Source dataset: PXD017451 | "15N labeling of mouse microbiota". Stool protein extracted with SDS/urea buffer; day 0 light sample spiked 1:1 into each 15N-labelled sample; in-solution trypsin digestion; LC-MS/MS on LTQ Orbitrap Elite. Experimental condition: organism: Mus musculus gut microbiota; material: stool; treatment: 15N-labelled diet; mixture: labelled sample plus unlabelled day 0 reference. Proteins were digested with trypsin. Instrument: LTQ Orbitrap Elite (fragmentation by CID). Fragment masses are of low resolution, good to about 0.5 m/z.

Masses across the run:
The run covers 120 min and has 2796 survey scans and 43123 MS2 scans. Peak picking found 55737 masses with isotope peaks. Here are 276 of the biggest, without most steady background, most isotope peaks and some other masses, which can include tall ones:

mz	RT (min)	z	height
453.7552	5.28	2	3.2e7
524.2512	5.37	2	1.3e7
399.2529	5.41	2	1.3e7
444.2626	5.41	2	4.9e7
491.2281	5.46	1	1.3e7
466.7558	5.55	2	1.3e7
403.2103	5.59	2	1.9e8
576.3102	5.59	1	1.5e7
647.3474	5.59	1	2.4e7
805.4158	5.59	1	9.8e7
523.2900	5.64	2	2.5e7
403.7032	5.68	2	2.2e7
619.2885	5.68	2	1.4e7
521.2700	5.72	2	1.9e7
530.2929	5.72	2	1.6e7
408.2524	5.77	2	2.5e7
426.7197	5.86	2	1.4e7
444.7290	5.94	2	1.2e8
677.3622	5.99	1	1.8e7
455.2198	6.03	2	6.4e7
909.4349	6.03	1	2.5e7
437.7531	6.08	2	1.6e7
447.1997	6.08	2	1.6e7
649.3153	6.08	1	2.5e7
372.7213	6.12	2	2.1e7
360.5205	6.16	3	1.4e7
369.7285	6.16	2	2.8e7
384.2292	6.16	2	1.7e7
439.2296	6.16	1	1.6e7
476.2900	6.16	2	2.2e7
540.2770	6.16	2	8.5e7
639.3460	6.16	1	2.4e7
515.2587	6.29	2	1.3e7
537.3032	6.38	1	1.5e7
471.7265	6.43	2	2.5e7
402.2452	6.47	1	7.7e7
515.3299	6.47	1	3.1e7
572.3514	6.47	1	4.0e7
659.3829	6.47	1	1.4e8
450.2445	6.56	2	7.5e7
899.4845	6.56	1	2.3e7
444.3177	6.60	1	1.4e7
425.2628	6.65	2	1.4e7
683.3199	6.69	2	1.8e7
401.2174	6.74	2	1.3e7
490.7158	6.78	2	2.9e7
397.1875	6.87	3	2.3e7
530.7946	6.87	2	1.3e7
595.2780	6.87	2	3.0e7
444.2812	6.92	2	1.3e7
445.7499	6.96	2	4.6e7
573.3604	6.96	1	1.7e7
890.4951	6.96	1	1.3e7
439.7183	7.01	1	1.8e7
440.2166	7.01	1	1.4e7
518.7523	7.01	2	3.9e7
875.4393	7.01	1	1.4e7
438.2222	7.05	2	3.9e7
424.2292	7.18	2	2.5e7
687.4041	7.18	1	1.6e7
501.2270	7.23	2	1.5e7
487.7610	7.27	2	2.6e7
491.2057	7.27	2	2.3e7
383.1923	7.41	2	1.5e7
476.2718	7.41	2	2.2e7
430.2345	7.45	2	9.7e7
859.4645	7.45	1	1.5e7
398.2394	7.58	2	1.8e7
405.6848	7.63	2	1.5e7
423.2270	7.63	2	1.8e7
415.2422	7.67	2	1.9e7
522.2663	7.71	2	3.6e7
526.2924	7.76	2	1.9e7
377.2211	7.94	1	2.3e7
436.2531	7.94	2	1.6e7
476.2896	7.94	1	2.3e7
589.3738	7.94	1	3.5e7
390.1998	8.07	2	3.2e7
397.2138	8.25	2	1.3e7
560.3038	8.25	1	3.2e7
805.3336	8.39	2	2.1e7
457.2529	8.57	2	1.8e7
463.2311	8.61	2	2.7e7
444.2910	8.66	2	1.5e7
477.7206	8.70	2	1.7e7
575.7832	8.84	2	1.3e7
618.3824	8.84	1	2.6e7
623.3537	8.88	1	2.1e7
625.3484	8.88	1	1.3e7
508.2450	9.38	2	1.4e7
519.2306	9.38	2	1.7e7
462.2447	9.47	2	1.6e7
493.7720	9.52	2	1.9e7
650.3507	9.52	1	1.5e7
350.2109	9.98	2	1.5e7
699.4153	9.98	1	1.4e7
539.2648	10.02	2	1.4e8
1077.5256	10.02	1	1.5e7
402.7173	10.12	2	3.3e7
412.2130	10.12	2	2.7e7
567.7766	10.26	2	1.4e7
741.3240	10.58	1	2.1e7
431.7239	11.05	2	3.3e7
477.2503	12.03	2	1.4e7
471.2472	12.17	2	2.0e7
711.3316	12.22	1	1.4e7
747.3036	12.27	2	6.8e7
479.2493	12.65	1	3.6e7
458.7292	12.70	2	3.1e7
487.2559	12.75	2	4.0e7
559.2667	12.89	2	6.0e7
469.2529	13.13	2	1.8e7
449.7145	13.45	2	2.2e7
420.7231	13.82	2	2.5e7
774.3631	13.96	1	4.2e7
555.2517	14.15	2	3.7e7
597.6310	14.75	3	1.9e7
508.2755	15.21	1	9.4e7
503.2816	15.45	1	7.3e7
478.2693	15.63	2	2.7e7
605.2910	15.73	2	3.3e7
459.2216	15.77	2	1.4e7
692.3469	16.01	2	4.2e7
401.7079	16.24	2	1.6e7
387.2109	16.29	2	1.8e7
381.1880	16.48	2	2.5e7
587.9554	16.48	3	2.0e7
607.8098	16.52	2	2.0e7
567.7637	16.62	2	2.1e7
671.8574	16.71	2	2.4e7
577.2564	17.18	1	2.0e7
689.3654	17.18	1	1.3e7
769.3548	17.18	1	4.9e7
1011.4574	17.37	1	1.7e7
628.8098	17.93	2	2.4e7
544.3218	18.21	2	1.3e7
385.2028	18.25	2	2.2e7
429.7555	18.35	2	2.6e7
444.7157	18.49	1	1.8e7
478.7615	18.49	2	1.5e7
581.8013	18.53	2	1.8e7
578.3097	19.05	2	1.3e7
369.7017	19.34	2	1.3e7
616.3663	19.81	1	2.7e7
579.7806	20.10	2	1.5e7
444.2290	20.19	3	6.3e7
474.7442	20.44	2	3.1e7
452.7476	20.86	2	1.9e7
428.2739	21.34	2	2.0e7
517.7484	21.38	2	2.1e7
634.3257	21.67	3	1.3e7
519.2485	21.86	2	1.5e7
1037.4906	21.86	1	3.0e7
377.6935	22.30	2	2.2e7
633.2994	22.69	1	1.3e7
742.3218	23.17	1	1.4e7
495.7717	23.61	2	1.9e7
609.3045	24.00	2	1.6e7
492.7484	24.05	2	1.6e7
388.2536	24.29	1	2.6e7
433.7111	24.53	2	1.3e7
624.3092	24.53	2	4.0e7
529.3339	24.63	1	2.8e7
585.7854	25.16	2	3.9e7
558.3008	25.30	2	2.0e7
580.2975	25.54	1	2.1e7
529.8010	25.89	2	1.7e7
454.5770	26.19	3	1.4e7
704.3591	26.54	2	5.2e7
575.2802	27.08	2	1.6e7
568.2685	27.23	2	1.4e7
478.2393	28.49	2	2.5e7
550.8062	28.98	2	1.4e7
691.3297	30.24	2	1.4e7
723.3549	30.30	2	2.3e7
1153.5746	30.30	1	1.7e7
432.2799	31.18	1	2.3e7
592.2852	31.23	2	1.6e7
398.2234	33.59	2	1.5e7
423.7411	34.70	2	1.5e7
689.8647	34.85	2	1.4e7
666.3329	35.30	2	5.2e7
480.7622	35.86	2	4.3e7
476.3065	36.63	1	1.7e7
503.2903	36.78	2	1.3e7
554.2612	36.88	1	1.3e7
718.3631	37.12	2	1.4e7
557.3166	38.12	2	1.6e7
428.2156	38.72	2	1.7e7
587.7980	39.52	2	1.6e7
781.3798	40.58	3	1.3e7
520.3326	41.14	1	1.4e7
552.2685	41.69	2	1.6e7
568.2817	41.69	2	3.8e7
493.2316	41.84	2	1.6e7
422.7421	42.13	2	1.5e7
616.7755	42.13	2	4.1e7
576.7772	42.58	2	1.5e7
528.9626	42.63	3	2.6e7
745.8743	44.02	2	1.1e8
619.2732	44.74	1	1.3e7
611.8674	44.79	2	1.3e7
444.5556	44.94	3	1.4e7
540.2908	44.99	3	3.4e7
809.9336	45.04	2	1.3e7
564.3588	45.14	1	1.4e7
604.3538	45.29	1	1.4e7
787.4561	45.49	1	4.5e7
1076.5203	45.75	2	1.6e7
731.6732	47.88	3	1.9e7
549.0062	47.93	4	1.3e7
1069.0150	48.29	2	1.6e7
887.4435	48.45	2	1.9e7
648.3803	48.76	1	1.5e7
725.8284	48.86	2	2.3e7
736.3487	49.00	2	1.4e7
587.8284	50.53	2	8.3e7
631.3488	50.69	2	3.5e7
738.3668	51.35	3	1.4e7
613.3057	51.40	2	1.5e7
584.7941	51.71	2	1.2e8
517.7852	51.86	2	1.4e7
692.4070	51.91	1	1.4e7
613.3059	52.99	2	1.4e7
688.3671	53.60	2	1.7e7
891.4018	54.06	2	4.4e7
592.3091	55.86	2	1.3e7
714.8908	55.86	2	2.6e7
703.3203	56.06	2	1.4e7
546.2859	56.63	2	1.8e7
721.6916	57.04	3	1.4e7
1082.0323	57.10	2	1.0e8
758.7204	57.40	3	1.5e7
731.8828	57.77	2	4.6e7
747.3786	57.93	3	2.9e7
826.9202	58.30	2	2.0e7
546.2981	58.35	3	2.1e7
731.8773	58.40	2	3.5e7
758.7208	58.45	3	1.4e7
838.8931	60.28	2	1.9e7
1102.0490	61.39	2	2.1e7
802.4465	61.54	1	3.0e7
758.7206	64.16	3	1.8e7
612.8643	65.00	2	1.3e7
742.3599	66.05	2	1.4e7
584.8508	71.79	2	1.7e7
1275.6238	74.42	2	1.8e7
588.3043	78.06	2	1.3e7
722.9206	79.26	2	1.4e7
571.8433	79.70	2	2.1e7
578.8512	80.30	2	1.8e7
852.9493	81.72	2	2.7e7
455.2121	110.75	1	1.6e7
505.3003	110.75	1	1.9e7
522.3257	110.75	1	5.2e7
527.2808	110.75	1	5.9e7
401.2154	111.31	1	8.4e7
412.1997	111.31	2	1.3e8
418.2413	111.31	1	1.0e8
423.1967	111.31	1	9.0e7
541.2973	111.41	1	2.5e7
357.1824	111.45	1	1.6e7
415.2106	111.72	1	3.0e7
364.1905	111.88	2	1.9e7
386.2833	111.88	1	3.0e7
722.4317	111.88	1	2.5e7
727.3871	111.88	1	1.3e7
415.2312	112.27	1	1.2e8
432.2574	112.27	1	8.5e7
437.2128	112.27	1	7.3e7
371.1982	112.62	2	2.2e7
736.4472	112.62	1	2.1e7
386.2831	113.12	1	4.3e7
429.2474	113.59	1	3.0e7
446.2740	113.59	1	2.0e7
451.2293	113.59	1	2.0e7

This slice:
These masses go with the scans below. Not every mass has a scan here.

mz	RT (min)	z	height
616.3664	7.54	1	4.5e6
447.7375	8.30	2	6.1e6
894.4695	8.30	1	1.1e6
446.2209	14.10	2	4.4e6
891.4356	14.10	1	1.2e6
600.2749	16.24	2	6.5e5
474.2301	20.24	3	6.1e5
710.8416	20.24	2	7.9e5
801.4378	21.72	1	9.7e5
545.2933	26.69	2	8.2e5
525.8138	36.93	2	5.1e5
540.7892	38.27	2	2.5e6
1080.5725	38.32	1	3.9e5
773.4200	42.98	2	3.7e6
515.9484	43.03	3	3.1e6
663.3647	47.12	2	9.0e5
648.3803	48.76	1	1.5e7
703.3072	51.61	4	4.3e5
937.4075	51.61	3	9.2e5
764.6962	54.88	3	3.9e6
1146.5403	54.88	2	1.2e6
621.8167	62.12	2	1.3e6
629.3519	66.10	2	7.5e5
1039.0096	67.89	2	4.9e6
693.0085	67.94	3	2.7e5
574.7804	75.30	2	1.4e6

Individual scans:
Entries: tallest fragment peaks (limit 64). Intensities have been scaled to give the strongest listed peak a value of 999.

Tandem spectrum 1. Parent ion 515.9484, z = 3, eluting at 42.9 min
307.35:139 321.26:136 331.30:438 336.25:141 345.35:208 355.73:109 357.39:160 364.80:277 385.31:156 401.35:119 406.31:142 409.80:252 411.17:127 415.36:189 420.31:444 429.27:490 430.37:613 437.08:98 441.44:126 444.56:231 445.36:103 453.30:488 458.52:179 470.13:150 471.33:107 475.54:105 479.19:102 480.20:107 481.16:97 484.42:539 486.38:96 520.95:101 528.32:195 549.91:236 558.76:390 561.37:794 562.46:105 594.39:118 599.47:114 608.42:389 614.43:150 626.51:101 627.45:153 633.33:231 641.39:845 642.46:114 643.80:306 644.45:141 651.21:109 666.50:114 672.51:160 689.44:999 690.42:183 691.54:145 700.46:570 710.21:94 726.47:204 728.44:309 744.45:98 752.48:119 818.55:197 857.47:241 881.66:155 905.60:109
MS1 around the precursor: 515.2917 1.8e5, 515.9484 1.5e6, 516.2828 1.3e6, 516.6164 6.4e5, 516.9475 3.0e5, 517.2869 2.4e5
Candidates:
1. LREEISEQMVALK: 99%
Interpreted peaks: [(321.26, "b5++"), (331.30, "y3"), (345.35, "y6++"), (364.80, "b6++"), (409.80, "y7++"), (420.31, "b7-H2O++"), (429.27, "b7++"), (430.37, "y4"), (453.30, "y8++"), (484.42, "b8-H2O++"), (528.32, "b4"), (558.76, "b9++"), (561.37, "y5"), (562.46, "y5 isotope"), (608.42, "b10++"), (641.39, "b5"), (642.46, "b5 isotope"), (643.80, "b11++"), (689.44, "y6"), (690.42, "y6 isotope"), (700.46, "b12++"), (728.44, "b6"), (818.55, "y7"), (857.47, "b7"), (905.60, "y8")]

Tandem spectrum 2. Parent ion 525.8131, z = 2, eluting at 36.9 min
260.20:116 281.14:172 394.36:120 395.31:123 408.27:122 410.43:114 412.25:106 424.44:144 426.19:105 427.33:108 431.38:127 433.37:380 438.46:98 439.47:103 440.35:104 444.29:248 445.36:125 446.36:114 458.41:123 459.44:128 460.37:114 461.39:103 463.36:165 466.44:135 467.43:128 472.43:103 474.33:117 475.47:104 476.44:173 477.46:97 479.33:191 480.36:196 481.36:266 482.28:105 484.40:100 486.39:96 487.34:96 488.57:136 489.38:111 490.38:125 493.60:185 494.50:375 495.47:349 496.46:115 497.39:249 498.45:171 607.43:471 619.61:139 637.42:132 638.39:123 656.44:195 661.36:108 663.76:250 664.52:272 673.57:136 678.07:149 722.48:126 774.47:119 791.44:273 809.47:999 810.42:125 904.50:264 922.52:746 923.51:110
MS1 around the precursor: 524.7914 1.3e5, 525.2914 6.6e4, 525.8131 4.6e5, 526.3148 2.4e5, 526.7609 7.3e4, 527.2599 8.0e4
Candidates:
1. KLSDYAIIK: 99%
Interpreted peaks: [(260.20, "y2"), (444.29, "y4 or b4"), (607.43, "y5"), (661.36, "b6-NH3"), (722.48, "y6"), (791.44, "b7"), (809.47, "y7"), (810.42, "y7 isotope"), (904.50, "b8"), (922.52, "y8"), (923.51, "y8 isotope")]

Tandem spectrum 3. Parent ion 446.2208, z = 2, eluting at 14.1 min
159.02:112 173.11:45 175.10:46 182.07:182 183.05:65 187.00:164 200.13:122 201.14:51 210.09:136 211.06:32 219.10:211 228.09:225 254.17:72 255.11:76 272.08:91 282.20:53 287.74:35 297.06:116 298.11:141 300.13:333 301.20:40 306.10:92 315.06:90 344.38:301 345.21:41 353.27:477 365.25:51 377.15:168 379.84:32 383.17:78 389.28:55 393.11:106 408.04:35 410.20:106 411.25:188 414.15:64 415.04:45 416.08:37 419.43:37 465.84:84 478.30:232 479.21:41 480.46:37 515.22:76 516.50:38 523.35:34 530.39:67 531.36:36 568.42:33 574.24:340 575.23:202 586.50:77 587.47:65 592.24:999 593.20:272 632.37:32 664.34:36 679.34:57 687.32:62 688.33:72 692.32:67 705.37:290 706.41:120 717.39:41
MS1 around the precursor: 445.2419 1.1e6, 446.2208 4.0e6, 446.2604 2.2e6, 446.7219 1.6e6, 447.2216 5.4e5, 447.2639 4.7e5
Candidates:
1. DAINTAMR: 99%
Interpreted peaks: [(159.02, "a2"), (175.10, "y1"), (187.00, "b2"), (272.08, "a3"), (282.20, "b3-H2O"), (300.13, "b3"), (306.10, "y2"), (344.38, "y6-H2O++"), (353.27, "y6++"), (377.15, "y3"), (414.15, "b4"), (478.30, "y4"), (479.21, "y4 isotope"), (515.22, "b5"), (592.24, "y5"), (593.20, "y5 isotope"), (687.32, "y6-H2O"), (688.33, "y6-NH3"), (705.37, "y6"), (706.41, "y6 isotope"), (717.39, "b7")]

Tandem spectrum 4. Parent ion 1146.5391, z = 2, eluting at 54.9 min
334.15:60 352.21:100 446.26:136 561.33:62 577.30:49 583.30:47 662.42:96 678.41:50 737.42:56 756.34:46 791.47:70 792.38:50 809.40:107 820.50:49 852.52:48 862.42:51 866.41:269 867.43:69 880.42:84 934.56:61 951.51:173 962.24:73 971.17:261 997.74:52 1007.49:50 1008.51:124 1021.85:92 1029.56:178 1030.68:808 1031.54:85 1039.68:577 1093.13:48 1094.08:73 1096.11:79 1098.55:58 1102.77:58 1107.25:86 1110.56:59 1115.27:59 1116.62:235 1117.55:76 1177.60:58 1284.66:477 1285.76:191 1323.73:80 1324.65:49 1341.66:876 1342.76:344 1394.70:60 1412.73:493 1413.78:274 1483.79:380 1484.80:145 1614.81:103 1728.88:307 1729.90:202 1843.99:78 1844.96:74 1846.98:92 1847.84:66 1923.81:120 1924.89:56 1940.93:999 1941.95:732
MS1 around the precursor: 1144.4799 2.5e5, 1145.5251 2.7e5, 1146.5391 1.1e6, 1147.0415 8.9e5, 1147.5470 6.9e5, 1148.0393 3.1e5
Candidates:
1. TLHPDNMAAGPASYGFTDTLGR: 99%
Interpreted peaks: [(334.15, "b3-H2O"), (352.21, "b3"), (446.26, "y4"), (561.33, "y5"), (662.42, "y6"), (678.41, "b6"), (809.40, "b7 or y7"), (852.52, "a8"), (862.42, "b8-H2O"), (866.41, "y8"), (867.43, "y8 isotope"), (880.42, "b8"), (934.56, "b9-NH3"), (951.51, "b9"), (971.17, "y19++"), (1008.51, "b10"), (1029.56, "y9"), (1030.68, "y20-H2O++"), (1039.68, "y20++"), (1096.11, "y21++"), (1098.55, "y10-H2O"), (1116.62, "y10"), (1117.55, "y10 isotope"), (1284.66, "y12"), (1285.76, "y12 isotope"), (1323.73, "y13-H2O"), (1341.66, "y13"), (1342.76, "y13 isotope"), (1394.70, "y14-H2O"), (1412.73, "y14"), (1413.78, "y14 isotope"), (1483.79, "y15"), (1484.80, "y15 isotope"), (1614.81, "y16"), (1728.88, "y17"), (1729.90, "y17 isotope"), (1843.99, "y18"), (1844.96, "y18 isotope"), (1846.98, "b18"), (1847.84, "b18 isotope"), (1923.81, "y19-NH3"), (1924.89, "y19-NH3 isotope"), (1940.93, "y19"), (1941.95, "y19 isotope")]

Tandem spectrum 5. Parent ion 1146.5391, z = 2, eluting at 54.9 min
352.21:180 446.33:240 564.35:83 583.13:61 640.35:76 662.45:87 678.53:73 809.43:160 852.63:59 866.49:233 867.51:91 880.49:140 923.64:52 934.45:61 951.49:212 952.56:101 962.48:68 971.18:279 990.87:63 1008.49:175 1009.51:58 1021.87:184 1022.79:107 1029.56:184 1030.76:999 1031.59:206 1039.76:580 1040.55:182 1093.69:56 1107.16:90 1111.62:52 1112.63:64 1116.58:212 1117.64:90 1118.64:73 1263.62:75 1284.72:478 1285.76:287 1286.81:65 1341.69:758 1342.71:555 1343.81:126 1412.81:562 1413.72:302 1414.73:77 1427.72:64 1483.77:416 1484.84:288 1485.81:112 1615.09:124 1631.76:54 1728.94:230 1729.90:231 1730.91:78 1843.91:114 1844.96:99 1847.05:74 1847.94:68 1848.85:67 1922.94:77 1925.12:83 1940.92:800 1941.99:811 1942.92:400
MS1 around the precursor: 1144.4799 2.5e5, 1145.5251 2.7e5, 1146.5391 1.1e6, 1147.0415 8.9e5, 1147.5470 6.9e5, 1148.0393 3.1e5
The same precursor as scan 4 and at about the same time. Shared peaks include scan 4's y13, y14, y15, y17, y18, y19, y19++ and y20++.
Candidates:
1. TLHPDNMAAGPASYGFTDTLGR: 99%
Interpreted peaks: [(352.21, "b3"), (446.33, "y4"), (564.35, "b5"), (662.45, "y6"), (678.53, "b6"), (809.43, "b7 or y7"), (866.49, "y8"), (867.51, "y8 isotope"), (880.49, "b8"), (923.64, "a9"), (934.45, "b9-NH3"), (951.49, "b9"), (952.56, "b9 isotope"), (971.18, "y19++"), (1008.49, "b10"), (1009.51, "b10 isotope"), (1029.56, "y9"), (1030.76, "y20-H2O++ or b20++"), (1039.76, "y20++"), (1116.58, "y10"), (1117.64, "y10 isotope"), (1263.62, "b13"), (1284.72, "y12"), (1285.76, "y12 isotope"), (1341.69, "y13"), (1342.71, "y13 isotope"), (1412.81, "y14"), (1413.72, "y14 isotope"), (1483.77, "y15"), (1484.84, "y15 isotope"), (1728.94, "y17"), (1729.90, "y17 isotope"), (1843.91, "y18"), (1844.96, "y18 isotope"), (1847.05, "b18"), (1847.94, "b18 isotope"), (1922.94, "y19-H2O"), (1940.92, "y19"), (1941.99, "y19 isotope")]

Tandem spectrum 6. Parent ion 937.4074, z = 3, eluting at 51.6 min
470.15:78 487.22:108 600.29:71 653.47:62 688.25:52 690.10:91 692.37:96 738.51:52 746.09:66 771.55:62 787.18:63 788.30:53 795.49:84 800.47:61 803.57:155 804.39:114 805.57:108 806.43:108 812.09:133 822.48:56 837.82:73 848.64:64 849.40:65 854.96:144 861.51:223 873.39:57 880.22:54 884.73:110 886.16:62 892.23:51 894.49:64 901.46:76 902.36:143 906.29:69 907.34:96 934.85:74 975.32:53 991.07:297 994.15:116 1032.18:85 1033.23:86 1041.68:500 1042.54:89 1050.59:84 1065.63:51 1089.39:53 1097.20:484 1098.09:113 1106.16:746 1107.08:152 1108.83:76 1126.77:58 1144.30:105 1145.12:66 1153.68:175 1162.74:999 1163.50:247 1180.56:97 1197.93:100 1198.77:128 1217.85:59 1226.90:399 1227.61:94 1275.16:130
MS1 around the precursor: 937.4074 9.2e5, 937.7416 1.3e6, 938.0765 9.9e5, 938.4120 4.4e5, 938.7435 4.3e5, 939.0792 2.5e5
Candidates:
1. DDQGAIETIPC[Carbamidomethyl]DEADDKHFYIDDK: 99%
Interpreted peaks: [(470.15, "b5-NH3"), (487.22, "b5"), (600.29, "b6"), (653.47, "y5"), (800.47, "y6"), (873.39, "b16++"), (886.16, "y14++"), (991.07, "y16++"), (1041.68, "y17++"), (1065.63, "y8"), (1097.20, "y18-H2O++"), (1106.16, "y18++"), (1153.68, "y19-H2O++"), (1162.74, "y19++"), (1180.56, "y9"), (1197.93, "y20++"), (1226.90, "y21++"), (1275.16, "b22++")]

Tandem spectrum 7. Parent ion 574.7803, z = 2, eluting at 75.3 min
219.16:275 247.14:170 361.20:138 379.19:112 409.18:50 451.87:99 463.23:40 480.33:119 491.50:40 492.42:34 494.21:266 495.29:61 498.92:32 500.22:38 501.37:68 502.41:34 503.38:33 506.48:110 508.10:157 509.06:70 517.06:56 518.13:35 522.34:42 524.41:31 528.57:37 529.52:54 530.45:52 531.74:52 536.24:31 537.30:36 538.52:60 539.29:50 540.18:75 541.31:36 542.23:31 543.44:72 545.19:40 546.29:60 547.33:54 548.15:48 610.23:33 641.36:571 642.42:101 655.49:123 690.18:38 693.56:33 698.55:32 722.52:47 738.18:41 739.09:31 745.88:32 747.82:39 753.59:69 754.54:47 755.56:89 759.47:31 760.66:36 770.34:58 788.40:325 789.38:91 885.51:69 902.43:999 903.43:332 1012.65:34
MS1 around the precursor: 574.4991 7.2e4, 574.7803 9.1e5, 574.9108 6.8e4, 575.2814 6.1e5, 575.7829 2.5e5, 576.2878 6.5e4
Candidates:
1. FVNFFDGFR: 99%
Interpreted peaks: [(219.16, "a2"), (247.14, "b2"), (361.20, "b3"), (379.19, "y3"), (451.87, "y7++"), (480.33, "a4"), (494.21, "y4"), (495.29, "y4 isotope"), (641.36, "y5"), (642.42, "y5 isotope"), (655.49, "b5"), (788.40, "y6"), (789.38, "y6 isotope"), (902.43, "y7"), (903.43, "y7 isotope")]

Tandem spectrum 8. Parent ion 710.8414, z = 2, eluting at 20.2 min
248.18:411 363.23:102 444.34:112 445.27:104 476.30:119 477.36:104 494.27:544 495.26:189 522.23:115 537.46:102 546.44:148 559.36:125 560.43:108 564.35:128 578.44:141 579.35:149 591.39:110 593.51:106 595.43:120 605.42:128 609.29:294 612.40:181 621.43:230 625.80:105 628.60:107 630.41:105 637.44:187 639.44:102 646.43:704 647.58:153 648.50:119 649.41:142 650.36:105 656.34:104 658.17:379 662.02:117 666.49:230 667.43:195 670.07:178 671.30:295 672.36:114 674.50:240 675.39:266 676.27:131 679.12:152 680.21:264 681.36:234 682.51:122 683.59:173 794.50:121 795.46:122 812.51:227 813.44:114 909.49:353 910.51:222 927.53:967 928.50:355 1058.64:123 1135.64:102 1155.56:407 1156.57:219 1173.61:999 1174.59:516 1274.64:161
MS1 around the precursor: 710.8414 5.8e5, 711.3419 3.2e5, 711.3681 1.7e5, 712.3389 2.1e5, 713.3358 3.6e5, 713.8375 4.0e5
Candidates:
1. EREAGGVLDMDTK: 99%
Interpreted peaks: [(248.18, "y2"), (363.23, "y3"), (476.30, "y4-H2O"), (494.27, "y4"), (495.26, "y4 isotope"), (609.29, "y5"), (646.43, "y12++"), (794.50, "b8-H2O"), (795.46, "b8-NH3"), (812.51, "b8"), (813.44, "b8 isotope"), (909.49, "b9-H2O"), (927.53, "b9"), (928.50, "b9 isotope"), (1058.64, "b10"), (1135.64, "y11"), (1155.56, "b11-H2O"), (1173.61, "b11"), (1174.59, "b11 isotope"), (1274.64, "b12")]

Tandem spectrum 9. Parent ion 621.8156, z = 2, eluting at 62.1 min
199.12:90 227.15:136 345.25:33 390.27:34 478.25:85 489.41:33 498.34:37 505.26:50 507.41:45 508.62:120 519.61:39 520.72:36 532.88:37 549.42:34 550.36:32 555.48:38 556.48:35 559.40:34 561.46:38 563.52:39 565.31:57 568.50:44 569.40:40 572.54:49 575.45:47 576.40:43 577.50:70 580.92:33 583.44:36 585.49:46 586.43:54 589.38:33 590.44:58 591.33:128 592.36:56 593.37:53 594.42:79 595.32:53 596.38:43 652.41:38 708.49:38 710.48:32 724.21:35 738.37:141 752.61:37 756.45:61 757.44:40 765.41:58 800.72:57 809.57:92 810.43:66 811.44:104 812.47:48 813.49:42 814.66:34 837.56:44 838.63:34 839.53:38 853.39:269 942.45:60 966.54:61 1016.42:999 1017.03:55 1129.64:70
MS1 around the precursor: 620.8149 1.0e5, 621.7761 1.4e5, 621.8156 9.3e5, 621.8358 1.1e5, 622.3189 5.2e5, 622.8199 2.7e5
Candidates:
1. ILYDFLDESK: 99%
Interpreted peaks: [(199.12, "a2"), (227.15, "b2"), (345.25, "y3-H2O"), (390.27, "b3"), (478.25, "y4"), (505.26, "b4"), (508.62, "y8++"), (565.31, "y9++"), (591.33, "y5"), (592.36, "y5 isotope"), (652.41, "b5"), (738.37, "y6"), (765.41, "b6"), (853.39, "y7"), (1016.42, "y8")]

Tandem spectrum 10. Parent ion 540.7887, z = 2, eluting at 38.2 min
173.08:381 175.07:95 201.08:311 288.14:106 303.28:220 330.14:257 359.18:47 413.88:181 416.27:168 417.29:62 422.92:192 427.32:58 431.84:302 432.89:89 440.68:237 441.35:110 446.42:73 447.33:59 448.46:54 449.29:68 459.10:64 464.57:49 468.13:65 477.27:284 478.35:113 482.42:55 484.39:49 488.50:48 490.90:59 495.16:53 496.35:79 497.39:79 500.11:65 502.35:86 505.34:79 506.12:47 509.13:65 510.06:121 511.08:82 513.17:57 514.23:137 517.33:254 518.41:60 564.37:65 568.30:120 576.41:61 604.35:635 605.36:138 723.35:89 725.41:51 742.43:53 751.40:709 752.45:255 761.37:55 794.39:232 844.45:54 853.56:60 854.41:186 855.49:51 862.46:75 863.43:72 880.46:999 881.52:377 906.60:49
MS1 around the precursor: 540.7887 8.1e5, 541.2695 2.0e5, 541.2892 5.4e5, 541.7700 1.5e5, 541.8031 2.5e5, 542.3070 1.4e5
Candidates:
1. SIEFSTLQR: 99%
Interpreted peaks: [(173.08, "a2"), (175.07, "y1"), (201.08, "b2"), (303.28, "y2"), (330.14, "b3"), (416.27, "y3"), (417.29, "y3 isotope"), (431.84, "y7-H2O++"), (440.68, "y7++"), (449.29, "a4"), (477.27, "b4"), (478.35, "b4 isotope"), (517.33, "y4"), (518.41, "y4 isotope"), (564.37, "b5"), (604.35, "y5"), (605.36, "y5 isotope"), (751.40, "y6"), (752.45, "y6 isotope"), (862.46, "y7-H2O"), (880.46, "y7"), (881.52, "y7 isotope"), (906.60, "b8")]

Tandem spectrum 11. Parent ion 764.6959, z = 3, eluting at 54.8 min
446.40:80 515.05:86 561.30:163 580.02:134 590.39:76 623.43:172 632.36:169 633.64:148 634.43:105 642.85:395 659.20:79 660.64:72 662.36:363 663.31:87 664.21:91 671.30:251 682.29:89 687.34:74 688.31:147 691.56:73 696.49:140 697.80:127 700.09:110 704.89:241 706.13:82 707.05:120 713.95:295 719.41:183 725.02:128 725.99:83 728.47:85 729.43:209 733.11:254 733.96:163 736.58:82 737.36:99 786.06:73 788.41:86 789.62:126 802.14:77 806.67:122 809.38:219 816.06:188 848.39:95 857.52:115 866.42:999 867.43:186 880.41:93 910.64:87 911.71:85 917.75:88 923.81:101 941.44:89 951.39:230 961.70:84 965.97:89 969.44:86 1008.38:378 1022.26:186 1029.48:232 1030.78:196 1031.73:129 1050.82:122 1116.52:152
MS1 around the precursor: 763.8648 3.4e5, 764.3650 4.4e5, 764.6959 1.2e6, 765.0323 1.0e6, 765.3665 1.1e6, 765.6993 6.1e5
Same neutral mass as scan 4, at another charge and at about the same time. Recurring here: scan 4's b9, b10, y4, y5, y6, y8, y9 and y10.
Candidates:
1. TLHPDNMAAGPASYGFTDTLGR: 99%
Interpreted peaks: [(446.40, "y4"), (561.30, "y5"), (632.36, "b13++"), (642.85, "y12++"), (662.36, "y6"), (663.31, "y6 isotope"), (671.30, "y13++"), (707.05, "y14++"), (713.95, "b14++"), (809.38, "y7 or b7"), (816.06, "b16++"), (848.39, "y8-H2O"), (866.42, "y8"), (867.43, "y8 isotope"), (880.41, "b8"), (923.81, "b18++"), (951.39, "b9"), (1008.38, "b10"), (1029.48, "y9"), (1116.52, "y10")]

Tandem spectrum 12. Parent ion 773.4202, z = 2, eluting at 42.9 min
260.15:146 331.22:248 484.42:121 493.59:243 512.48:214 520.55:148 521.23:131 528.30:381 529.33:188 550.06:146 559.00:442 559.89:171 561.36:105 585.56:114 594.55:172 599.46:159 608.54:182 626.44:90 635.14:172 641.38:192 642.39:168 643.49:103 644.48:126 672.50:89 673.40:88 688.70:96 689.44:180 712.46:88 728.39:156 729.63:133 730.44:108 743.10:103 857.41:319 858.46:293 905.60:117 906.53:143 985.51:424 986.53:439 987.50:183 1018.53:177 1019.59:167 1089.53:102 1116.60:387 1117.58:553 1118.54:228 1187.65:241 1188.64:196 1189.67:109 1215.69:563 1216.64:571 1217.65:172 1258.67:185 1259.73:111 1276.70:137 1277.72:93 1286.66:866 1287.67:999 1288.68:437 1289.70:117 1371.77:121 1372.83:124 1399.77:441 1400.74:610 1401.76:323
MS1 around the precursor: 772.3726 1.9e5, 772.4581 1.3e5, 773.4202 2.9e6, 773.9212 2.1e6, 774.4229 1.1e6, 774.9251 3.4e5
The same neutral mass as scan 1, at another charge and at about the same time. Recurring here: scan 1's b5, b6, b7, b9++, y3, y5, y6 and y8.
Candidates:
1. LREEISEQMVALK: 99%
Interpreted peaks: [(260.15, "y2"), (331.22, "y3"), (528.30, "b4"), (559.00, "b9++"), (561.36, "y5"), (641.38, "b5"), (689.44, "y6"), (728.39, "b6"), (857.41, "b7"), (905.60, "y8"), (985.51, "b8"), (1018.53, "y9"), (1116.60, "b9"), (1187.65, "a10"), (1215.69, "b10"), (1258.67, "y11-H2O or a11"), (1276.70, "y11"), (1277.72, "y11 isotope"), (1286.66, "b11"), (1371.77, "a12"), (1399.77, "b12")]

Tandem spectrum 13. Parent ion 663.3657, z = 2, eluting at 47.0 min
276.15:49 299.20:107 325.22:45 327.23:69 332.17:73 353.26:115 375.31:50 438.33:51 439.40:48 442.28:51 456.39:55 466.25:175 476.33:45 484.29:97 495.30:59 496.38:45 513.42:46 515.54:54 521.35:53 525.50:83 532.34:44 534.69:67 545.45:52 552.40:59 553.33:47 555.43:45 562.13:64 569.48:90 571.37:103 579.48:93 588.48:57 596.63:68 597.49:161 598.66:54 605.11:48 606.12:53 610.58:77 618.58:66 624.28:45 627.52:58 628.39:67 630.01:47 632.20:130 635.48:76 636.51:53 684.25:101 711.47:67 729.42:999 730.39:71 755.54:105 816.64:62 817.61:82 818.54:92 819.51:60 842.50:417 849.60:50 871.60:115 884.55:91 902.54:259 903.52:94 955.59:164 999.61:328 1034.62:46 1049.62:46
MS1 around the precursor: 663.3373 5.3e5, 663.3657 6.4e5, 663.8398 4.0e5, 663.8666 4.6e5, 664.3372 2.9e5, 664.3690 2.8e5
Candidates:
1. EGALLLPHFNSK: 99%
Interpreted peaks: [(353.26, "b4-H2O"), (456.39, "a5"), (466.25, "b5-H2O"), (484.29, "b5"), (495.30, "y4"), (579.48, "b6-H2O"), (597.49, "b6"), (598.66, "b6 isotope"), (711.47, "y6-H2O"), (729.42, "y6"), (730.39, "y6 isotope"), (842.50, "y7"), (955.59, "y8")]

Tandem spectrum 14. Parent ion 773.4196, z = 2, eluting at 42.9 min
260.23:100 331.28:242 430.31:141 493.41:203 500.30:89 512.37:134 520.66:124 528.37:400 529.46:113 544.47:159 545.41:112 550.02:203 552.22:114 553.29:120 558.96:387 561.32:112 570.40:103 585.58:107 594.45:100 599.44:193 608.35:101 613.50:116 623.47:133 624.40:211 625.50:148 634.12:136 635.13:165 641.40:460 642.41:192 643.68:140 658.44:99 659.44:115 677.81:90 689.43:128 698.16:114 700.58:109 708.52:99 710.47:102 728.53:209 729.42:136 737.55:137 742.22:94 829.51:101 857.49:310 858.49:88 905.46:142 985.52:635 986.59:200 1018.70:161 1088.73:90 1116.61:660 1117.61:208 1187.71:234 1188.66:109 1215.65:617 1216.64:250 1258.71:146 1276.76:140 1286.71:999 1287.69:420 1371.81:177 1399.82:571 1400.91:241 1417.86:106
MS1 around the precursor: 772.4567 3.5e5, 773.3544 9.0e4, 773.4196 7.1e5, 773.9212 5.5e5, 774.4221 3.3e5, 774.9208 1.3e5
The same precursor as scan 12 and at about the same time. Recurring here: that scan's b12, y2, y3, y5, y6, y8, y9 and y11.
Candidates:
1. LREEISEQMVALK: 99%
Interpreted peaks: [(260.23, "y2"), (331.28, "y3"), (430.31, "y4"), (500.30, "a4"), (528.37, "b4"), (529.46, "b4 isotope"), (558.96, "b9++"), (561.32, "y5"), (613.50, "a5"), (623.47, "b5-H2O"), (624.40, "b5-NH3"), (641.40, "b5"), (642.41, "b5 isotope"), (689.43, "y6"), (710.47, "b6-H2O"), (728.53, "b6"), (829.51, "a7"), (857.49, "b7"), (858.49, "b7 isotope"), (905.46, "y8"), (985.52, "b8"), (986.59, "b8 isotope"), (1018.70, "y9"), (1116.61, "b9"), (1117.61, "b9 isotope"), (1187.71, "a10"), (1215.65, "b10"), (1216.64, "b10 isotope"), (1258.71, "y11-H2O or a11"), (1276.76, "y11"), (1286.71, "b11"), (1287.69, "b11 isotope"), (1371.81, "a12"), (1399.82, "b12"), (1400.91, "b12 isotope")]

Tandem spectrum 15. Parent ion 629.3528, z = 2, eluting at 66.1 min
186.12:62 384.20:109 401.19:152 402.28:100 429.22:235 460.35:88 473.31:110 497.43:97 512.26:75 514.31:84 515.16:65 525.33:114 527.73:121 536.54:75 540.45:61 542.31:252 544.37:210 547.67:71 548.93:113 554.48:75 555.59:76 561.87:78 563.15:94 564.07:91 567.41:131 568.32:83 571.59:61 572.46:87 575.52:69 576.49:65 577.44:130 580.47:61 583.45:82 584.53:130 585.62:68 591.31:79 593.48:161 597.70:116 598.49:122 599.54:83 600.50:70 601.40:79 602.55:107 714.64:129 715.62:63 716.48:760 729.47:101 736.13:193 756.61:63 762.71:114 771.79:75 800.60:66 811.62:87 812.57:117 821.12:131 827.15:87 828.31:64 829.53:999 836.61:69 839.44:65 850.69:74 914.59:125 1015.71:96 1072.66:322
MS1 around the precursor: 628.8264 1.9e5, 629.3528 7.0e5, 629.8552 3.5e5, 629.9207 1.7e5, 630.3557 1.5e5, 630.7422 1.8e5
Candidates:
1. NAGWLTAAAALAK: 99%
Interpreted peaks: [(186.12, "b2"), (384.20, "y4-H2O"), (401.19, "a4"), (402.28, "y4"), (429.22, "b4"), (473.31, "y5"), (514.31, "a5"), (525.33, "b5-NH3"), (542.31, "b5"), (544.37, "y6"), (572.46, "y12++"), (716.48, "y8"), (829.53, "y9"), (839.44, "b9-NH3"), (1015.71, "y10"), (1072.66, "y11")]

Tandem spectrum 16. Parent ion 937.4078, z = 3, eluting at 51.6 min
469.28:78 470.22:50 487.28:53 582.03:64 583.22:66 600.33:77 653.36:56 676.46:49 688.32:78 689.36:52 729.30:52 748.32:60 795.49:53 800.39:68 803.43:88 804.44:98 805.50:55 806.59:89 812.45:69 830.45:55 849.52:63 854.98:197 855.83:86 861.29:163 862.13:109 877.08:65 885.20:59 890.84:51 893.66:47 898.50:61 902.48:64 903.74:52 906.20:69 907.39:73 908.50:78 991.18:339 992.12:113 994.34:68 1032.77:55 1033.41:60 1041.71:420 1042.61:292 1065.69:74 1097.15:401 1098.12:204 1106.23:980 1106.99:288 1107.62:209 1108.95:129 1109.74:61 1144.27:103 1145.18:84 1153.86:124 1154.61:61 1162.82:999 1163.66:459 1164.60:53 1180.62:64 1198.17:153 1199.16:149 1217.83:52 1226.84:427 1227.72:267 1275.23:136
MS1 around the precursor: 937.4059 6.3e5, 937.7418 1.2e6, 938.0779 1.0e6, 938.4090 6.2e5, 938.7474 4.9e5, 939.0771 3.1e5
The same precursor as scan 6 and at about the same time. Recurring here: that scan's y8, y9, y16++, y17++, y18++, y19++, y20++ and y21++.
Candidates:
1. DDQGAIETIPC[Carbamidomethyl]DEADDKHFYIDDK: 99%
Interpreted peaks: [(487.28, "b5"), (583.22, "b6-NH3"), (600.33, "b6"), (653.36, "y5"), (729.30, "b7"), (748.32, "y12++"), (800.39, "y6"), (830.45, "b8"), (991.18, "y16++"), (1041.71, "y17++"), (1065.69, "y8"), (1097.15, "y18-H2O++"), (1106.23, "y18++"), (1162.82, "y19++"), (1180.62, "y9"), (1198.17, "y20++"), (1226.84, "y21++"), (1275.23, "b22++")]

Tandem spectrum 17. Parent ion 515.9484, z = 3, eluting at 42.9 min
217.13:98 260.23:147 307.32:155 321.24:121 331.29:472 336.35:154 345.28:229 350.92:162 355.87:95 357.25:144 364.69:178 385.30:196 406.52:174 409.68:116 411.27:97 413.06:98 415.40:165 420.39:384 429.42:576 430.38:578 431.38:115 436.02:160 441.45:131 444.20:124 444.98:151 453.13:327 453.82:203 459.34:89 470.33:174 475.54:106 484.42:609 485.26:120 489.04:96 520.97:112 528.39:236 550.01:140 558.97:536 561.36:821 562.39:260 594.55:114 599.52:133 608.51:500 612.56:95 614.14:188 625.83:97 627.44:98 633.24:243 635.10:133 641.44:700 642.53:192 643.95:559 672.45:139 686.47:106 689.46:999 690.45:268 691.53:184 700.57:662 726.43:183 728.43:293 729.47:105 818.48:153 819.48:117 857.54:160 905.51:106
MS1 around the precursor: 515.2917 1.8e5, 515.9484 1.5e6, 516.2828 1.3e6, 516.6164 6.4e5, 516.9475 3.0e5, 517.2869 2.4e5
Same precursor as scan 1 and at about the same time. Shared peaks include that scan's y4, y5, y6, y6++, y7, y7++, y8 and y8++.
Candidates:
1. LREEISEQMVALK: 99%
Interpreted peaks: [(260.23, "y2"), (321.24, "b5++"), (331.29, "y3"), (345.28, "y6++"), (364.69, "b6++"), (409.68, "y7++"), (420.39, "b7-H2O++"), (429.42, "b7++"), (430.38, "y4"), (431.38, "y4 isotope"), (453.13, "y8++"), (484.42, "b8-H2O++"), (528.39, "b4"), (550.01, "b9-H2O++"), (558.97, "b9++"), (561.36, "y5"), (562.39, "y5 isotope"), (599.52, "b10-H2O++"), (608.51, "b10++"), (641.44, "b5"), (642.53, "b5 isotope"), (643.95, "b11++"), (689.46, "y6"), (690.45, "y6 isotope"), (700.57, "b12++"), (728.43, "b6"), (729.47, "b6 isotope"), (818.48, "y7"), (857.54, "b7"), (905.51, "y8")]

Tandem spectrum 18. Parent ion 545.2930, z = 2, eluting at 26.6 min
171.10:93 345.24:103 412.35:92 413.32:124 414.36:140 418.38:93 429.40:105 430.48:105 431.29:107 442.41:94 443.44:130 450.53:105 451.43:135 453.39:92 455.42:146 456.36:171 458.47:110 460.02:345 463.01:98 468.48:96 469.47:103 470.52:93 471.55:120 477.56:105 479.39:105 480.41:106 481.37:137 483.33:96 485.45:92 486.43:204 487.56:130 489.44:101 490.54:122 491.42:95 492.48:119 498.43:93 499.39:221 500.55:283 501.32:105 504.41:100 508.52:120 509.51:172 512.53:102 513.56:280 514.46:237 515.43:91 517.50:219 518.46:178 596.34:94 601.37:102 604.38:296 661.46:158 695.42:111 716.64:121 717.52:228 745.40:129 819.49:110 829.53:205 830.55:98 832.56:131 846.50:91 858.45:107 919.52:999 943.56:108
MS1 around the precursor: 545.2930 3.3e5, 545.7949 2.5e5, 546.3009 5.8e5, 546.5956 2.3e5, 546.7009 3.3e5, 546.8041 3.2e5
Candidates:
1. AVSDLDASAIK: 99%
Interpreted peaks: [(171.10, "b2"), (345.24, "a4"), (418.38, "y4"), (460.02, "y9++"), (486.43, "b5"), (489.44, "y5"), (601.37, "b6"), (604.38, "y6"), (717.52, "y7"), (832.56, "y8"), (919.52, "y9"), (943.56, "b10")]

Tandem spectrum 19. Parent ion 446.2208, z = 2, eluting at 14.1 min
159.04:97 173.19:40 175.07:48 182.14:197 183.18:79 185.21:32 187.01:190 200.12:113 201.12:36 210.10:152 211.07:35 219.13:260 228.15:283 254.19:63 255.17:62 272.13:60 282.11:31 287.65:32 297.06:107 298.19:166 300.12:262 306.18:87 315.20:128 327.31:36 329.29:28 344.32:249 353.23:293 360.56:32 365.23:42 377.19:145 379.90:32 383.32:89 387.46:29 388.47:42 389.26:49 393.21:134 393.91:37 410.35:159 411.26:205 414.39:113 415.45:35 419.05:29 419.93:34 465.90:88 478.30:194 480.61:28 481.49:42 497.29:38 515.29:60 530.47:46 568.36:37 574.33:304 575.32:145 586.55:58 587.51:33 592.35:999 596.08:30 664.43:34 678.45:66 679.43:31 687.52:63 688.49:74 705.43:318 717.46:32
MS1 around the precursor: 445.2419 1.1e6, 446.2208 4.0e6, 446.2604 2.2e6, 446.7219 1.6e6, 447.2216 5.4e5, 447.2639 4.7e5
Same precursor as scan 3 and at about the same time. Recurring here: scan 3's b7, y1, y2, y3, y4, y5, y6 and y6++.
Candidates:
1. DAINTAMR: 99%
Interpreted peaks: [(159.04, "a2"), (175.07, "y1"), (187.01, "b2"), (272.13, "a3"), (282.11, "b3-H2O"), (300.12, "b3"), (306.18, "y2"), (353.23, "y6++"), (377.19, "y3"), (414.39, "b4"), (415.45, "b4 isotope"), (478.30, "y4"), (497.29, "b5-H2O"), (515.29, "b5"), (568.36, "b6-H2O"), (592.35, "y5"), (688.49, "y6-NH3"), (705.43, "y6"), (717.46, "b7")]

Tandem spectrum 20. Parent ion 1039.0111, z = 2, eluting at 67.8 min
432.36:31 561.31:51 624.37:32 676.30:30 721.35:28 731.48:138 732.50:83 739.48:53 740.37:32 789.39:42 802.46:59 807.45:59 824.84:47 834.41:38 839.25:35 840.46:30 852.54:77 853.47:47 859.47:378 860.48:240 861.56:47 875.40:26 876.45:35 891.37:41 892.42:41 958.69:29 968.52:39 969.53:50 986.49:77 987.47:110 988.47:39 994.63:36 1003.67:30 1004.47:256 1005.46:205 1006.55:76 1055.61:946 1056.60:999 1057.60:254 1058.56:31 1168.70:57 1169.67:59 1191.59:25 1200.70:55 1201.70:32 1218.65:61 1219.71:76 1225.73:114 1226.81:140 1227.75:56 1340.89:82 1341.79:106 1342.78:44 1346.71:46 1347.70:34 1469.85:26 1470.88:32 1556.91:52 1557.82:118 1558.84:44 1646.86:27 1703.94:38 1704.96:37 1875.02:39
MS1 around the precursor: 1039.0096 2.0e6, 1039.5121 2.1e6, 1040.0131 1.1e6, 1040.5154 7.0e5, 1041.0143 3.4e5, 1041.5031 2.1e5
Candidates:
1. SQSAFSEDGLPVGAGLEDLGK: 99%
Interpreted peaks: [(432.36, "y4"), (561.31, "y5"), (731.48, "y7"), (732.50, "y7 isotope"), (802.46, "y8"), (834.41, "b8-H2O"), (859.47, "y9"), (860.48, "y9 isotope"), (891.37, "b9-H2O"), (892.42, "b9-NH3"), (958.69, "y10"), (1004.47, "b10-H2O"), (1055.61, "y11"), (1168.70, "y12"), (1200.70, "b12-H2O"), (1218.65, "b12"), (1225.73, "y13"), (1340.89, "y14"), (1346.71, "b14"), (1347.70, "b14 isotope"), (1469.85, "y15"), (1556.91, "y16"), (1703.94, "y17"), (1704.96, "y17 isotope")]

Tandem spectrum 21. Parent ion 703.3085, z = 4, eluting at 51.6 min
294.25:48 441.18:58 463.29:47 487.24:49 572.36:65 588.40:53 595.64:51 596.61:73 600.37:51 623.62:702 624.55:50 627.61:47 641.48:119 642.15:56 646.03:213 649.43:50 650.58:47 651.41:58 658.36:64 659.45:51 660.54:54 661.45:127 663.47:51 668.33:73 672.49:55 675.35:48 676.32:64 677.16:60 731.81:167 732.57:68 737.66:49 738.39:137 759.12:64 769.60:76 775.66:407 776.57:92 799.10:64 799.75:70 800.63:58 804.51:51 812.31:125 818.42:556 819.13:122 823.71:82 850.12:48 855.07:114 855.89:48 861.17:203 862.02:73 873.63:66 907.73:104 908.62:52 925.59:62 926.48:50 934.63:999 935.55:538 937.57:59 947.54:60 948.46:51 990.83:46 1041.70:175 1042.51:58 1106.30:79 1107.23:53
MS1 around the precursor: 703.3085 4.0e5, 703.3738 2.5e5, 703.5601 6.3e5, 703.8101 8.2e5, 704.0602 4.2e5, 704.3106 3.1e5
The same neutral mass as scan 16, in a different charge state and at about the same time. The peaks in common include scan 16's b5, b6 and y17++.
Candidates:
1. DDQGAIETIPC[Carbamidomethyl]DEADDKHFYIDDK: 99%
Interpreted peaks: [(487.24, "b5"), (600.37, "b6"), (623.62, "y15+++"), (661.45, "y16+++"), (731.81, "y18-H2O+++"), (775.66, "y19+++"), (818.42, "y21+++"), (855.07, "y22-H2O+++ or y22-NH3+++"), (861.17, "y22+++"), (934.63, "y15++"), (1041.70, "y17++")]

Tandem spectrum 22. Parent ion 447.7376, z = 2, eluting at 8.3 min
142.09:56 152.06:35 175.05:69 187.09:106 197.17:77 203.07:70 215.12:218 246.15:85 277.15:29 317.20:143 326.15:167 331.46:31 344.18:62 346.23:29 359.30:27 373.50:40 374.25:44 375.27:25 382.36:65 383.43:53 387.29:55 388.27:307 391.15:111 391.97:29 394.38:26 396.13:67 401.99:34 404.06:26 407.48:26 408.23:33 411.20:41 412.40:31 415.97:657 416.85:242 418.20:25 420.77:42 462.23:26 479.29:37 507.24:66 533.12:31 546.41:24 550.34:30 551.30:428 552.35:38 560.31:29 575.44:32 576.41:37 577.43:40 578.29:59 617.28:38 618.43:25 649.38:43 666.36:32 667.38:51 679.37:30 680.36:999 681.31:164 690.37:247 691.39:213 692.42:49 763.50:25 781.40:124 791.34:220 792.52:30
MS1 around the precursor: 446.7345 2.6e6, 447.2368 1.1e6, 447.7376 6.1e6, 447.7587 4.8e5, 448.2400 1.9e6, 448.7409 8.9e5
Candidates:
1. LTEYAAAR: 99%
Interpreted peaks: [(175.05, "y1"), (187.09, "a2"), (197.17, "b2-H2O"), (215.12, "b2"), (246.15, "y2"), (317.20, "y3"), (326.15, "b3-H2O"), (344.18, "b3"), (388.27, "y4"), (391.15, "y7++"), (479.29, "a4"), (507.24, "b4"), (551.30, "y5"), (552.35, "y5 isotope"), (560.31, "b5-H2O"), (578.29, "b5"), (649.38, "b6"), (680.36, "y6"), (681.31, "y6 isotope"), (781.40, "y7")]

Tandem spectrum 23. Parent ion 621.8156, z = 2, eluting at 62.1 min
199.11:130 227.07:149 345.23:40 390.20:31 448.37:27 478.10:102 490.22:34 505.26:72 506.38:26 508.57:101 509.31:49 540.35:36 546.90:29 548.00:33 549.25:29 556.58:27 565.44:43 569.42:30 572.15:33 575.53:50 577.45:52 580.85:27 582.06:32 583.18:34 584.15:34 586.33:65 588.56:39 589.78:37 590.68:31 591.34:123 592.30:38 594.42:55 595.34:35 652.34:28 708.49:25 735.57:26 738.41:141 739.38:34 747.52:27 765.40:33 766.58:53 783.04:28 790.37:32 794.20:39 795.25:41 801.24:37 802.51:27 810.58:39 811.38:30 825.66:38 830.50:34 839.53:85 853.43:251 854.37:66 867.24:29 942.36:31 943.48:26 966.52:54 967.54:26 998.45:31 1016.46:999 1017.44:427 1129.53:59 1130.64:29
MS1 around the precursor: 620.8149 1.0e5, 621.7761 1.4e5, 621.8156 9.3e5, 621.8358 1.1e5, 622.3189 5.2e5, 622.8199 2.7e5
Same precursor as scan 9 and at about the same time. Shared peaks include that scan's b5, b6, y4, y5, y6, y7, y8 and y8++.
Candidates:
1. ILYDFLDESK: 99%
Interpreted peaks: [(199.11, "a2"), (227.07, "b2"), (345.23, "y3-H2O"), (390.20, "b3"), (478.10, "y4"), (505.26, "b4"), (506.38, "b4 isotope"), (508.57, "y8++"), (591.34, "y5"), (592.30, "y5 isotope"), (652.34, "b5"), (738.41, "y6"), (739.38, "y6 isotope"), (765.40, "b6"), (853.43, "y7"), (854.37, "y7 isotope"), (998.45, "y8-H2O"), (1016.46, "y8"), (1017.44, "y8 isotope"), (1129.53, "y9"), (1130.64, "y9 isotope")]

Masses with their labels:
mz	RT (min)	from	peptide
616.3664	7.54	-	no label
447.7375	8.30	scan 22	LTEYAAAR
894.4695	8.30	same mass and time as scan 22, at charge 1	LTEYAAAR
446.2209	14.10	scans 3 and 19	DAINTAMR
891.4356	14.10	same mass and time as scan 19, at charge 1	DAINTAMR
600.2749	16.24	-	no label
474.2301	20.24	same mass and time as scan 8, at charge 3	EREAGGVLDMDTK
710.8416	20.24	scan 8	EREAGGVLDMDTK
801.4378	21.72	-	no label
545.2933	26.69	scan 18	AVSDLDASAIK
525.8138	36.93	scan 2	KLSDYAIIK
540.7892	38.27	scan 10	SIEFSTLQR
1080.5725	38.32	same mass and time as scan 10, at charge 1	SIEFSTLQR
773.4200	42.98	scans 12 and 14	LREEISEQMVALK
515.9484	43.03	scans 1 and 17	LREEISEQMVALK
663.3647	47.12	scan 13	EGALLLPHFNSK
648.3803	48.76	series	probably an ethoxylated polymer, one of a series with steps of C2H4O
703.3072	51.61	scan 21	DDQGAIETIPC[Carbamidomethyl]DEADDKHFYIDDK
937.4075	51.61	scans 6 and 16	DDQGAIETIPC[Carbamidomethyl]DEADDKHFYIDDK
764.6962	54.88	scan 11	TLHPDNMAAGPASYGFTDTLGR
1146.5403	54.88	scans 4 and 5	TLHPDNMAAGPASYGFTDTLGR
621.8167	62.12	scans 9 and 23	ILYDFLDESK
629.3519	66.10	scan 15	NAGWLTAAAALAK
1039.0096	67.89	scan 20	SQSAFSEDGLPVGAGLEDLGK
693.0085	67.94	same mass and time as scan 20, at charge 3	SQSAFSEDGLPVGAGLEDLGK
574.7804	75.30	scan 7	FVNFFDGFR